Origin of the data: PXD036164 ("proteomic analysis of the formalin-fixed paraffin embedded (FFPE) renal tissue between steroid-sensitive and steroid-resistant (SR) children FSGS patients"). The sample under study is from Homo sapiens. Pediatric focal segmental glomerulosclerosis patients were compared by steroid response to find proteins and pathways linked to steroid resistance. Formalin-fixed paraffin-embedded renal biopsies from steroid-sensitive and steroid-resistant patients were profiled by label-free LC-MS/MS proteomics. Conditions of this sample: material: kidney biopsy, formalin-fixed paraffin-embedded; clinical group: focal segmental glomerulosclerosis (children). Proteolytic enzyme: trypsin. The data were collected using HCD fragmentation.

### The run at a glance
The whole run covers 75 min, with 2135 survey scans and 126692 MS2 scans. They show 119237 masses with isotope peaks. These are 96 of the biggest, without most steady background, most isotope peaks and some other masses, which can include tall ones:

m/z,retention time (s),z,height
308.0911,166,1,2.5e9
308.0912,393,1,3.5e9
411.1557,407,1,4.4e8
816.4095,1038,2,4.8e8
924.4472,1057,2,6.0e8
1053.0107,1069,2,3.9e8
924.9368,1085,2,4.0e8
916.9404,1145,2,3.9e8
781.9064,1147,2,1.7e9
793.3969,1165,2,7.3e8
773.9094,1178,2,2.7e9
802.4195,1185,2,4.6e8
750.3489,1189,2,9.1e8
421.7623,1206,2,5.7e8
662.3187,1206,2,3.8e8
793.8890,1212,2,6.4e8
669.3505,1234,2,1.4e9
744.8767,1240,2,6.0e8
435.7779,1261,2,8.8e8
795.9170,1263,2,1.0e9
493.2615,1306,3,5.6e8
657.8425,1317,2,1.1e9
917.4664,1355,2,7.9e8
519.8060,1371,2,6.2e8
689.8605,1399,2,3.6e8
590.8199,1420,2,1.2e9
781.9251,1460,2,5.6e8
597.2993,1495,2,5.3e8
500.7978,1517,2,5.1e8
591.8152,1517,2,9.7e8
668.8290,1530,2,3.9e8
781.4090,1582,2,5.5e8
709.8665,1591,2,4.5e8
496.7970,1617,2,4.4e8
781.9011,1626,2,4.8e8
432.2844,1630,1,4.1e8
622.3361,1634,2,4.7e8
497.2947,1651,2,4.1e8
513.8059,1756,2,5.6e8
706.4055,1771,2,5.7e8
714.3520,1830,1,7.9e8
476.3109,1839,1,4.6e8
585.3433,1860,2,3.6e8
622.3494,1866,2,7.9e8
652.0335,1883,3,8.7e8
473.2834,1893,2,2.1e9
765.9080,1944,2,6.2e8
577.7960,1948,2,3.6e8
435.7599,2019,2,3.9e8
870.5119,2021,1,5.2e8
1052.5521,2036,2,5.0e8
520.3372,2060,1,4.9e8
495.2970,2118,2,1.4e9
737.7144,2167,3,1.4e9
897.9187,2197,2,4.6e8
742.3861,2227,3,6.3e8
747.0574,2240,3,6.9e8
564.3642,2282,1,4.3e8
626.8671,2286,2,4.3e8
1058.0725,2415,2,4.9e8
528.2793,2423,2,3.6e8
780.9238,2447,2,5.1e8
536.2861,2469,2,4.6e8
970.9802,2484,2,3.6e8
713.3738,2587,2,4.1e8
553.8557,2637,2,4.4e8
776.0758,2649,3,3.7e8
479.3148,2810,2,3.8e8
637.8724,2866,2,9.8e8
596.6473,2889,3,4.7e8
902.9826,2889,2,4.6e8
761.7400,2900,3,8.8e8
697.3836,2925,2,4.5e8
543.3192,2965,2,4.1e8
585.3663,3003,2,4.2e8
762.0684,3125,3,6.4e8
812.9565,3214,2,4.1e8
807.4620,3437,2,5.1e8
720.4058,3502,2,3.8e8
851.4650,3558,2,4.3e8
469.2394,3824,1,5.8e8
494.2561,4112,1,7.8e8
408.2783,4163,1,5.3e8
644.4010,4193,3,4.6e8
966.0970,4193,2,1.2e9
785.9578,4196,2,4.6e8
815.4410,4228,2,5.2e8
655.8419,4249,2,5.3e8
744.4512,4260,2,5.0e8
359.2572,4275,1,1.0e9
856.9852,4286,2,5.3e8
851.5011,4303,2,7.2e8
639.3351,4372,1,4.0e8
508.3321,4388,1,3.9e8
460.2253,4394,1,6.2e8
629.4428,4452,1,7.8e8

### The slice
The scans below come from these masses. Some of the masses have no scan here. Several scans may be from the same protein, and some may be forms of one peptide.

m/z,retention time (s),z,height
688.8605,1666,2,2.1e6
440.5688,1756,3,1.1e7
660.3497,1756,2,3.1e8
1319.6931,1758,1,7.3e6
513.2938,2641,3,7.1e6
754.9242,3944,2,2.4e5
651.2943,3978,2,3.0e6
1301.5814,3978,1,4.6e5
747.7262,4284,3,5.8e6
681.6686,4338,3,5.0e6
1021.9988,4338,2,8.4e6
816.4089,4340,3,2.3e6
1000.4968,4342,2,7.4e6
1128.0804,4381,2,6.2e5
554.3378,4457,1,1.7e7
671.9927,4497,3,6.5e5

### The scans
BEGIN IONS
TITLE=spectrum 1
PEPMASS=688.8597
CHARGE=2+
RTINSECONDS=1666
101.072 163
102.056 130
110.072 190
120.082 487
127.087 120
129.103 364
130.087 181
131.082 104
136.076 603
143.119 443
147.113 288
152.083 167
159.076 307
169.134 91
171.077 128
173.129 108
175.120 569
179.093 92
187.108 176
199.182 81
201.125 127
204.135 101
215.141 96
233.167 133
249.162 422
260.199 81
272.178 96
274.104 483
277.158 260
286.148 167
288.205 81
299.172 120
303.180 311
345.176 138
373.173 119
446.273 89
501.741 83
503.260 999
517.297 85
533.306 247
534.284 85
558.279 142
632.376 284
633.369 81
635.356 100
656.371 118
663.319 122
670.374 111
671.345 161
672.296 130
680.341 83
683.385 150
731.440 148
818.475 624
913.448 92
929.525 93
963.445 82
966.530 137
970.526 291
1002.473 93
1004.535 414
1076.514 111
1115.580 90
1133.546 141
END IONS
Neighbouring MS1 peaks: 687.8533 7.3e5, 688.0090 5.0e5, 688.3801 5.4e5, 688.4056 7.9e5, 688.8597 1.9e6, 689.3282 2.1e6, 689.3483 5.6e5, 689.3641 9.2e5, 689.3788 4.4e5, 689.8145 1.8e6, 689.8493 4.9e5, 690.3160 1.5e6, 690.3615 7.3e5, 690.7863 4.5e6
Putative peptide: SADVE[Carbamidomethyl]SVVSGTLR, 90%
From: Delta-1-pyrroline-5-carboxylate dehydrogenase, mitochondrial (ALDH4A1, P30038)
Peak assignments:
131.082: a2+
159.076: b2+
175.120: y1+
274.104: b3+
288.205: y2+
345.176: a4+
373.173: b4+
446.273: y4+
533.306: y5+
632.376: y6+
680.341: parent-NH3++
731.440: y7+
818.475: y8+
1004.535: y9+

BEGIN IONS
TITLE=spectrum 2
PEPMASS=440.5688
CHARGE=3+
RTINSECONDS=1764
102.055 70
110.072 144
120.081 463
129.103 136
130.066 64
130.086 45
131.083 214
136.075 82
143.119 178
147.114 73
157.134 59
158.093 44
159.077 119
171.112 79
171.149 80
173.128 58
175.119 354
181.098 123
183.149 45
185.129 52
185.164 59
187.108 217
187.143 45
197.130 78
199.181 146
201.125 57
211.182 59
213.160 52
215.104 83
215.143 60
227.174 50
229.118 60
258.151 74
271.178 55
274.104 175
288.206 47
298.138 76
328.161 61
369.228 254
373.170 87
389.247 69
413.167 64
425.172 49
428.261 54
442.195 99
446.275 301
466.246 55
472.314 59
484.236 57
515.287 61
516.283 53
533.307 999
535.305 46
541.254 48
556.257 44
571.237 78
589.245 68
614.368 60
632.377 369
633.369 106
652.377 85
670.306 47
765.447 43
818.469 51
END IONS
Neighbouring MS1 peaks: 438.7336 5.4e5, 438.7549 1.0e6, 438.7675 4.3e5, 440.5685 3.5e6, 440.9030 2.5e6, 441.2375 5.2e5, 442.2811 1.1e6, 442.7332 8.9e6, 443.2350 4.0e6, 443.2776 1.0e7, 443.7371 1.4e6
Relative to scan 1, the neutral mass is about 57.02 Da lighter. Shared peaks include that scan's b3+, b4+, y1+, y2+, y4+, y5+, y6+ and y8+.
Putative peptide: SADVESVVSGTLR, 99%
From: Delta-1-pyrroline-5-carboxylate dehydrogenase, mitochondrial (ALDH4A1, P30038)
Peak assignments:
102.055: imm. E
131.083: a2+
158.093: y1-NH3+
159.077: b2+
175.119: y1+
187.108: int(SV)
201.125: int(VE-CO)
215.104: int(DV)
229.118: int(VE)
258.151: y5-H2O++
271.178: y2-NH3+
274.104: b3+
288.206: y2+
373.170: b4+
389.247: y3+
428.261: y4-H2O+
446.275: y4+
515.287: y5-H2O+
516.283: y5-NH3+
533.307: y5+
571.237: b6-H2O+
589.245: b6+
614.368: y6-H2O+
632.377: y6+
670.306: b7-H2O+
818.469: y8+

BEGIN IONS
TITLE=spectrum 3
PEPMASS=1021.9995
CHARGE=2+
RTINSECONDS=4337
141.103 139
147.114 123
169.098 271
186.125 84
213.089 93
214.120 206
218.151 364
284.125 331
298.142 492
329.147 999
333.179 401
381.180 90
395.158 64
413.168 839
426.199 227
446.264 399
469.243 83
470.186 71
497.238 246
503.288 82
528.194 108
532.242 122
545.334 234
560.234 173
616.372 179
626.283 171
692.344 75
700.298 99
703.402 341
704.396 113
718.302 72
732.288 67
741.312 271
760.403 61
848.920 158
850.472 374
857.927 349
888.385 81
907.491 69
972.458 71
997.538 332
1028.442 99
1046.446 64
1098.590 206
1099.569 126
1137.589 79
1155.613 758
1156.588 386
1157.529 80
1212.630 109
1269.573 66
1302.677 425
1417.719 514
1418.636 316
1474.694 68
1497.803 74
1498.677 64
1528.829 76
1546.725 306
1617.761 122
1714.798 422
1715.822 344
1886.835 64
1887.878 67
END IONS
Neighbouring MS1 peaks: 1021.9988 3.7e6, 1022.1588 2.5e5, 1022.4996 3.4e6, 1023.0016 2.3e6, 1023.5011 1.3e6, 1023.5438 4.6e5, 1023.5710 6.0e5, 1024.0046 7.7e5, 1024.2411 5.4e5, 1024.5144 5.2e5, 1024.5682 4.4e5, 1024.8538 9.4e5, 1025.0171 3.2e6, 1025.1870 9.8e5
Putative peptide: [Carbamidomethyl]-VGDPAEDFGTFFSAVIDAK, 70%
From: Delta-1-pyrroline-5-carboxylate dehydrogenase, mitochondrial (ALDH4A1, P30038), if the peptide is right
Peak assignments:
141.103: int(PA-CO)
147.114: y1+
169.098: int(PA)
186.125: a2+
213.089: int(DP)
214.120: b2+
218.151: y2+
284.125: int(DPA)
298.142: int(PAE)
329.147: b3+
333.179: y3+
413.168: int(DPAE)
426.199: b4+
446.264: y4+
469.243: a5+
497.238: b5+
545.334: y5+
560.234: int(PAEDF)
616.372: y6+
626.283: b6+
703.402: y7+
741.312: b7+
848.920: y16-H2O++
850.472: y8+
857.927: y16++
888.385: b8+
997.538: y9+
1028.442: b10-H2O+
1046.446: b10+
1098.590: y10+
1137.589: y11-H2O+
1155.613: y11+
1302.677: y12+
1417.719: y13+
1498.677: b14+

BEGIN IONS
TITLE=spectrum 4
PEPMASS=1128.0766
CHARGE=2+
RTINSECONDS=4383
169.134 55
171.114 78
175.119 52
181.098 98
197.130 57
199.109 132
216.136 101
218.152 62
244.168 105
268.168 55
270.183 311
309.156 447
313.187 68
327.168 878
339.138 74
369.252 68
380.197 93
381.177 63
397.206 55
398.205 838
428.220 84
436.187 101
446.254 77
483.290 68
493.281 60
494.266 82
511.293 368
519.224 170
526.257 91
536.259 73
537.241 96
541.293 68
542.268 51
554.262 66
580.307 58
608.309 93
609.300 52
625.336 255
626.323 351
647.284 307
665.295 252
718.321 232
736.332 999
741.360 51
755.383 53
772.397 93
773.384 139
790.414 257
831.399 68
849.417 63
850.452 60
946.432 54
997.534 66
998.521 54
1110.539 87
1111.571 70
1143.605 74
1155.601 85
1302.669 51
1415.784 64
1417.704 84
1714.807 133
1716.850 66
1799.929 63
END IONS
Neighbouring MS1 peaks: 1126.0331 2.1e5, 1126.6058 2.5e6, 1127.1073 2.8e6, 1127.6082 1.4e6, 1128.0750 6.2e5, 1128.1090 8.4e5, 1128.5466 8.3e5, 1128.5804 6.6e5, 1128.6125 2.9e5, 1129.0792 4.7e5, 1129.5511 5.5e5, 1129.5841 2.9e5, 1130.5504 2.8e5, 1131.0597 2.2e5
Putative peptide: IK[Formyl]VGDPAEDFGTFFSAVIDAK, 25% or [Formyl]-IKVGDPAEDFGTFFSAVIDAK, 15%
Same sequence; the site is what is uncertain.
From: Delta-1-pyrroline-5-carboxylate dehydrogenase, mitochondrial (ALDH4A1, P30038), if the peptide is right
Peak assignments under the best match:
218.152: y2+
270.183: b2+
369.252: b3+
446.254: y4+
541.293: b5+
849.417: y16-NH3++
850.452: y8+
997.534: y9+
1155.601: y11+
1302.669: y12+
1417.704: y13+
1714.807: y16+

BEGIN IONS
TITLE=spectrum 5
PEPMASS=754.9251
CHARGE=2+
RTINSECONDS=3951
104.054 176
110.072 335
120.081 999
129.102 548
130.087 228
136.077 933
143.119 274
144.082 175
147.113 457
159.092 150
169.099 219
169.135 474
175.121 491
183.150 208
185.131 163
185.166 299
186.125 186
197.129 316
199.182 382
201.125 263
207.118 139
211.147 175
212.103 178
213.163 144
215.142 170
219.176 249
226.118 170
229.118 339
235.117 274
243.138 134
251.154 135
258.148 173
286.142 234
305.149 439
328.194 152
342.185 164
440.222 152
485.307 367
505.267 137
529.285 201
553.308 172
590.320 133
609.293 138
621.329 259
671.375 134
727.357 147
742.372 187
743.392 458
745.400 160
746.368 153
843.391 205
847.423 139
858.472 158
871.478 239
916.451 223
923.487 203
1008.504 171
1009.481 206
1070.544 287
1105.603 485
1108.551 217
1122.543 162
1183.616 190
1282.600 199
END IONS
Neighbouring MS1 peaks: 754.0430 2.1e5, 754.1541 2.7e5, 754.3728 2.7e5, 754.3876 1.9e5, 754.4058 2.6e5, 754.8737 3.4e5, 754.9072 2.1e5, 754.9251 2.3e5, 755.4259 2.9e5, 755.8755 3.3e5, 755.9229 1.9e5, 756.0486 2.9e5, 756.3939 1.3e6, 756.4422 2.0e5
Putative peptide: [Formyl]-LYVPHSLWPQIK, 35%
From: Delta-1-pyrroline-5-carboxylate dehydrogenase, mitochondrial (ALDH4A1, P30038), if the peptide is right
Peak assignments:
110.072: imm. H
129.102: y1-H2O+
130.087: y1-NH3+
136.077: imm. Y
147.113: y1+
159.092: imm. W
305.149: b2+
485.307: y4+
553.308: y9++
671.375: y5+
1105.603: y9+

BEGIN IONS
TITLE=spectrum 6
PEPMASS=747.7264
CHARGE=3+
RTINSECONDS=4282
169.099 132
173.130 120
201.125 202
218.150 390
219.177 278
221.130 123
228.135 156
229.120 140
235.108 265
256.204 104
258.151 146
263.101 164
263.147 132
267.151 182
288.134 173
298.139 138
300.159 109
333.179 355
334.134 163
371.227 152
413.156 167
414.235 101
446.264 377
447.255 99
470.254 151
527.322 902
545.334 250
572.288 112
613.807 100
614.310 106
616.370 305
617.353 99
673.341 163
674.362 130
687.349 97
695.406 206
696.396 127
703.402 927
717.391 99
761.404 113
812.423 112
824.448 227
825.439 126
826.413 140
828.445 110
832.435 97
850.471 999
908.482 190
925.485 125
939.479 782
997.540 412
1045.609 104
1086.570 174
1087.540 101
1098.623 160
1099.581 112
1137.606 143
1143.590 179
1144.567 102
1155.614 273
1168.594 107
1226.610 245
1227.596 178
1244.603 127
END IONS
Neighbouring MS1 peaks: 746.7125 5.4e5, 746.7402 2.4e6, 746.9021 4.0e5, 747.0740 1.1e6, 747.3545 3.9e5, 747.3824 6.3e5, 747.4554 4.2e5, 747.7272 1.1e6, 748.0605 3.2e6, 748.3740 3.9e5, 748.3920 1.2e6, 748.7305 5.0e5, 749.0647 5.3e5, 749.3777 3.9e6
Putative peptide: IK[Methyl]VGDPAEDFGTFFSAVIDAK, 85%
From: Delta-1-pyrroline-5-carboxylate dehydrogenase, mitochondrial (ALDH4A1, P30038)
Peak assignments:
169.099: int(PA)
201.125: y2-NH3+
218.150: y2+
229.120: int(ID)
235.108: int(FS)
256.204: b2+
298.139: int(PAE)
300.159: int(IDA)
333.179: y3+
414.235: int(K[Methyl]VGD)
446.264: y4+
470.254: b9++
527.322: b5+
545.334: y5+
572.288: b11++
613.807: b12-H2O++
614.310: b12-NH3++
616.370: y6+
687.349: b13-H2O++
695.406: b7+
703.402: y7+
824.448: b8+
850.471: y8+
939.479: b9+
997.540: y9+
1086.570: b10+
1137.606: y11-H2O+
1143.590: b11+
1155.614: y11+
1226.610: b12-H2O+
1227.596: b12-NH3+
1244.603: b12+

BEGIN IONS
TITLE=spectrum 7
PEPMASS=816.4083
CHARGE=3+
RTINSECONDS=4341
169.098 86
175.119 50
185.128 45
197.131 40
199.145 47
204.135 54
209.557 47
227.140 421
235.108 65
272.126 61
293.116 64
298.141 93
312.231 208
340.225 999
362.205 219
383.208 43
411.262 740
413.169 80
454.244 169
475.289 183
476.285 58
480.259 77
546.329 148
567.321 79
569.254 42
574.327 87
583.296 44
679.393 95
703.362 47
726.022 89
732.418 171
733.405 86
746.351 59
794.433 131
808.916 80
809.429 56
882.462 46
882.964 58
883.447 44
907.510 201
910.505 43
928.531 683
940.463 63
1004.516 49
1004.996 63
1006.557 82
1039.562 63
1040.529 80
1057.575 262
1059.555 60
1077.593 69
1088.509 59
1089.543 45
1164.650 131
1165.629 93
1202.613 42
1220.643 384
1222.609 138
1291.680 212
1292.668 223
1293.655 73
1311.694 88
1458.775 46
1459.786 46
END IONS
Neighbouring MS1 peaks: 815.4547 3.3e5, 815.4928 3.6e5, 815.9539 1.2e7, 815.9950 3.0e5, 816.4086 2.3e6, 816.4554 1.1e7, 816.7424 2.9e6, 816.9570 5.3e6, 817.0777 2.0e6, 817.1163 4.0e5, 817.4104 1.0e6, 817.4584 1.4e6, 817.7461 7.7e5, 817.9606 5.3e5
Putative peptide: VGDPAEDFGTFFSAVIDAKSFAR, 90%
From: Delta-1-pyrroline-5-carboxylate dehydrogenase, mitochondrial (ALDH4A1, P30038)
Peak assignments:
175.119: y1+
272.126: b3+
454.244: y8++
480.259: y4+
569.254: b6+
679.393: y6+
808.916: y15++
882.462: y16++
882.964: y16++ 13C
907.510: y8+
1006.557: y9+
1077.593: y10+
1164.650: y11+
1311.694: y12+
1458.775: y13+
1459.786: y13+ 13C

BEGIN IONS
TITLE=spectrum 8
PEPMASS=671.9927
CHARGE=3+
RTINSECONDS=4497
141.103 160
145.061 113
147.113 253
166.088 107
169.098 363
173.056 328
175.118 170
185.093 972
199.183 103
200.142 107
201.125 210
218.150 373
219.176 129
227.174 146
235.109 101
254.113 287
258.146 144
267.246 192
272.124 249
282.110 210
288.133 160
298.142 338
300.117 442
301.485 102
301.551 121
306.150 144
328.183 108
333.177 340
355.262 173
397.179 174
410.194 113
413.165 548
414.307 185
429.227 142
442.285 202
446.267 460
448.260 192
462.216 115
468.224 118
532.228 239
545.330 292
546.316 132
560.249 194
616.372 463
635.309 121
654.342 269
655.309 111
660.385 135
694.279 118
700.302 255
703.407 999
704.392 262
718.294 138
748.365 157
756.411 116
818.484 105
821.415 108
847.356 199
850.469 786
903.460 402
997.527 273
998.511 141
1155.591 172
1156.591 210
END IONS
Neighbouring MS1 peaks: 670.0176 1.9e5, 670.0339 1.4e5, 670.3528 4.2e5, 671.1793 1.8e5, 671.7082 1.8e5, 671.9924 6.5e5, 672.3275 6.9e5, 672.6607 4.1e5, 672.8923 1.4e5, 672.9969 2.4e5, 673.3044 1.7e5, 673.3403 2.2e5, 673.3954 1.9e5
Against scan 6, the neutral mass is about 227.20 Da lighter. The peaks in common include that scan's y3+, y4+, y5+, y6+, y7+, y8+, y9+ and y11+. Moved by the same mass: that scan's b5+ to 300.117 (b3+ here).
Putative peptide: [Formyl]-VGDPAEDFGTFFSAVIDAK, 85%
From: Delta-1-pyrroline-5-carboxylate dehydrogenase, mitochondrial (ALDH4A1, P30038)
Peak assignments:
141.103: int(PA-CO)
145.061: int(GD-CO)
147.113: y1+
169.098: int(PA)
173.056: int(GD)
185.093: b2+
200.142: y2-H2O+
201.125: y2-NH3+
218.150: y2+
235.109: int(FS)
258.146: int(SAV)
272.124: a3+
282.110: b3-H2O+
298.142: int(PAE)
300.117: b3+
333.177: y3+
397.179: b4+
413.165: int(DPAE)
429.227: y4-NH3+
446.267: y4+
545.330: y5+
616.372: y6+
694.279: b7-H2O+
703.407: y7+
850.469: y8+
997.527: y9+
1155.591: y11+
1156.591: y11+ 13C

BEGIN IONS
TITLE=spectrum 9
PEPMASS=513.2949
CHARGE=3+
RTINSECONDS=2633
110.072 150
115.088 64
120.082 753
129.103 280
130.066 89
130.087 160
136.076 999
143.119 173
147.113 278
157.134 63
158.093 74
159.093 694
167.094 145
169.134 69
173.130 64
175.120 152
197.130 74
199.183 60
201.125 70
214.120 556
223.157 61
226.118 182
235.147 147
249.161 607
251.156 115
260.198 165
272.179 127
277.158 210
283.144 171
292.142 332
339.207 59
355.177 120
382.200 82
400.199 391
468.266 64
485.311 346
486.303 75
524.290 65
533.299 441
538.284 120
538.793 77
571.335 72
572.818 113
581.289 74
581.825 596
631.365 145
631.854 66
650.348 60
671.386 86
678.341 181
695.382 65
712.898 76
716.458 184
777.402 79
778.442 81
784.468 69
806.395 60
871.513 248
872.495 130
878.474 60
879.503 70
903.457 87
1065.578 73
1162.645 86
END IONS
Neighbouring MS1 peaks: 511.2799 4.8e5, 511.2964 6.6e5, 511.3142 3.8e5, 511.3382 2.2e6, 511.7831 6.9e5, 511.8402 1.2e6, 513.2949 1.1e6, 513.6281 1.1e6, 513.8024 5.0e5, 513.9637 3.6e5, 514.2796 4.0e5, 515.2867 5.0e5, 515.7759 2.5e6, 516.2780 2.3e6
Putative peptide: LYVPH[Carbamidomethyl]SLWPQIK, 90%
From: Delta-1-pyrroline-5-carboxylate dehydrogenase, mitochondrial (ALDH4A1, P30038)
Peak assignments:
110.072: imm. H
129.103: y1-H2O+
130.087: y1-NH3+
136.076: imm. Y
147.113: y1+
159.093: imm. W
169.134: int(VP-CO)
173.130: int(SL-CO)
197.130: int(VP)
201.125: int(SL)
226.118: int(PQ)
249.161: a2+
260.198: y2+
277.158: b2+
292.142: int(PH[Carbamidomethyl])
339.207: int(PQI)
485.311: y4+
524.290: y8-H2O++
533.299: y8++
572.818: y9-H2O++
581.289: int(H[Carbamidomethyl]SLW)
581.825: y9++
631.365: y10++
671.386: y5+
678.341: int(PH[Carbamidomethyl]SLW)
712.898: y11++
784.468: y6+
871.513: y7+
1065.578: y8+
1162.645: y9+

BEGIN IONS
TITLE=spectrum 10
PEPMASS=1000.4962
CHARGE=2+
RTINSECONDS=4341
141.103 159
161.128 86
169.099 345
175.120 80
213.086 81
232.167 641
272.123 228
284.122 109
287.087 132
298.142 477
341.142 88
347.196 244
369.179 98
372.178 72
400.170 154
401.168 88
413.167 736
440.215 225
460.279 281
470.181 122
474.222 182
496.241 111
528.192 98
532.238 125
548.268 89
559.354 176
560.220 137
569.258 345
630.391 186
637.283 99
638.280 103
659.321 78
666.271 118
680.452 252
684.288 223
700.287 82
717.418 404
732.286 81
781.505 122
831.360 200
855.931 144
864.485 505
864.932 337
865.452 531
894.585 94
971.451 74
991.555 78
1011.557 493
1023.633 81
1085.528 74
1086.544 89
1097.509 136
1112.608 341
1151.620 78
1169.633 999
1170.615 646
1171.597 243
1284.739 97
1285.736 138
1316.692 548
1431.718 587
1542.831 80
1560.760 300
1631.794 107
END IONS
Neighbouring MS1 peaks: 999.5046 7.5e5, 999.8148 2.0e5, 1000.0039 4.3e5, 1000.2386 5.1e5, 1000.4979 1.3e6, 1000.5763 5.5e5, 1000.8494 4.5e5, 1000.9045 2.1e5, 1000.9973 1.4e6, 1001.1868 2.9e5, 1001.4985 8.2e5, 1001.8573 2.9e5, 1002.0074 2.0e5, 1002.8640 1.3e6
Putative peptide: no confident match

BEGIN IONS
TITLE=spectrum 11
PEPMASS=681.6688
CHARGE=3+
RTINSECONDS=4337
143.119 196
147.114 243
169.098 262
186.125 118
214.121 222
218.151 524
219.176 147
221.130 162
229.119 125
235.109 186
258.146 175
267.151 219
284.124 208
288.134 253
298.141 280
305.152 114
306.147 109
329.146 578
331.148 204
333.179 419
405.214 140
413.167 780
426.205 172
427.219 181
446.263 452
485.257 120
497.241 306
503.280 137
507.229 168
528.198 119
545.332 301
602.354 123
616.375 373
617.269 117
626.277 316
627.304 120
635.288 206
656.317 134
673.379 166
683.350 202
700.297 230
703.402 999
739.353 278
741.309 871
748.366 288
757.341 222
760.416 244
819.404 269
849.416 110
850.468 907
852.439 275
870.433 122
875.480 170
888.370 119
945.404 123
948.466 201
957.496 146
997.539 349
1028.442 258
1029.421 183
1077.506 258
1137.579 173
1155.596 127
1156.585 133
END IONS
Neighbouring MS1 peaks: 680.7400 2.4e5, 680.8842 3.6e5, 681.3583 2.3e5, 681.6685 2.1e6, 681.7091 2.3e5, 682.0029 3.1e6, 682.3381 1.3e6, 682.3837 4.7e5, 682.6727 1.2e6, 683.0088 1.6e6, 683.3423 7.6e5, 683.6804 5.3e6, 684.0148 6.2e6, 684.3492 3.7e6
Against scan 8, the neutral mass is about 29.03 Da heavier. Recurring here: that scan's y3+, y4+, y5+, y6+, y7+, y8+, y9+ and y11+. Shifted by that mass: scan 8's b2+ to 214.121, b3+ to 329.146, b4+ to 426.205.
Putative peptide: [Carbamidomethyl]-VGDPAEDFGTFFSAVIDAK, 75%
From: Delta-1-pyrroline-5-carboxylate dehydrogenase, mitochondrial (ALDH4A1, P30038), if the peptide is right
Peak assignments:
147.114: y1+
169.098: int(PA)
186.125: a2+
214.121: b2+
218.151: y2+
229.119: int(ID)
235.109: int(FS)
258.146: int(SAV)
284.124: int(DPA)
288.134: int(FGT-H2O)
298.141: int(PAE)
306.147: int(FGT)
329.146: b3+
333.179: y3+
405.214: int(FSAV)
413.167: int(DPAE)
426.205: b4+
446.263: y4+
497.241: b5+
545.332: y5+
616.375: y6+
626.277: b6+
703.402: y7+
741.309: b7+
849.416: y16-NH3++
850.468: y8+
888.370: b8+
945.404: b9+
997.539: y9+
1028.442: b10-H2O+
1137.579: y11-H2O+
1155.596: y11+

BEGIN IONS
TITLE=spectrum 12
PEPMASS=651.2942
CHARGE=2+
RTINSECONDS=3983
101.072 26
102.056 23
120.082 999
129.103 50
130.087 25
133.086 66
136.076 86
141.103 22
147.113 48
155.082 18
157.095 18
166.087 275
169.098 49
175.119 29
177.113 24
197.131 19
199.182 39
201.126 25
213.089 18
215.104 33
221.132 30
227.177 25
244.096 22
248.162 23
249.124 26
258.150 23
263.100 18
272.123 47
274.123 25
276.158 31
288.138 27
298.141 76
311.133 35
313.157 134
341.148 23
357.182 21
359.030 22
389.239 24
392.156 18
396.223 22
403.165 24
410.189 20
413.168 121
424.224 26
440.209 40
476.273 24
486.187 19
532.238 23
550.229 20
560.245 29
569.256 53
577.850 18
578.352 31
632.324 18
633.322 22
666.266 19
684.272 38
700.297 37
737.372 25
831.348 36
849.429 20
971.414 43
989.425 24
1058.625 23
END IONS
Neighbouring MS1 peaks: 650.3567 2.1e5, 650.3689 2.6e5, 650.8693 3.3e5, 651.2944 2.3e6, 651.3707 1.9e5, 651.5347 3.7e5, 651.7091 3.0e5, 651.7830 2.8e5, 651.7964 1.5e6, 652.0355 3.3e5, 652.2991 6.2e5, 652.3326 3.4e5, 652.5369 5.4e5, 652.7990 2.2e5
Putative peptide: VGDPAEDFGTFF, 99%
From: Delta-1-pyrroline-5-carboxylate dehydrogenase, mitochondrial (ALDH4A1, P30038)
Peak assignments:
102.056: imm. E
120.082: imm. F
129.103: a2+
141.103: int(PA-CO)
157.095: b2+
166.087: y1+
169.098: int(PA)
249.124: int(TF)
263.100: int(DF)
272.123: b3+
298.141: int(PAE)
313.157: y2+
413.168: int(DPAE)
440.209: b5+
569.256: b6+
666.266: b7-H2O+
684.272: b7+
831.348: b8+
971.414: b10-H2O+
989.425: b10+

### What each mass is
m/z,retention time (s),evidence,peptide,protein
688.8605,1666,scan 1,SADVE[Carbamidomethyl]SVVSGTLR,ALDH4A1
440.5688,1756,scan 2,SADVESVVSGTLR,ALDH4A1
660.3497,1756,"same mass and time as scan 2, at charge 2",SADVESVVSGTLR,ALDH4A1
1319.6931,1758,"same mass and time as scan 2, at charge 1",SADVESVVSGTLR,ALDH4A1
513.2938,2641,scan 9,LYVPH[Carbamidomethyl]SLWPQIK,ALDH4A1
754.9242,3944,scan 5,[Formyl]-LYVPHSLWPQIK (only a guess),"ALDH4A1, if the peptide is right"
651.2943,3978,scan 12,VGDPAEDFGTFF,ALDH4A1
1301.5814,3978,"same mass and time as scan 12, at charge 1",VGDPAEDFGTFF,ALDH4A1
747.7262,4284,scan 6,IK[Methyl]VGDPAEDFGTFFSAVIDAK,ALDH4A1
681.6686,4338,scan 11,[Carbamidomethyl]-VGDPAEDFGTFFSAVIDAK (uncertain),"ALDH4A1, if the peptide is right"
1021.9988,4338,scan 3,[Carbamidomethyl]-VGDPAEDFGTFFSAVIDAK (uncertain),"ALDH4A1, if the peptide is right"
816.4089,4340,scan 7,VGDPAEDFGTFFSAVIDAKSFAR,ALDH4A1
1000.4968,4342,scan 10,unassigned,-
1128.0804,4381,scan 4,IK[Formyl]VGDPAEDFGTFFSAVIDAK (only a guess),"ALDH4A1, if the peptide is right"
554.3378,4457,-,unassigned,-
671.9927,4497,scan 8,[Formyl]-VGDPAEDFGTFFSAVIDAK,ALDH4A1

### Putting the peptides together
- Scans 1, 2, 6, 7, 8, 9 and 12: 6 peptides of Delta-1-pyrroline-5-carboxylate dehydrogenase, mitochondrial (ALDH4A1, P30038). These scans cover residues 326-338, 354-365 and 375-399 of its 563 residues. Scans 3, 4, 5 and 11 may belong here too.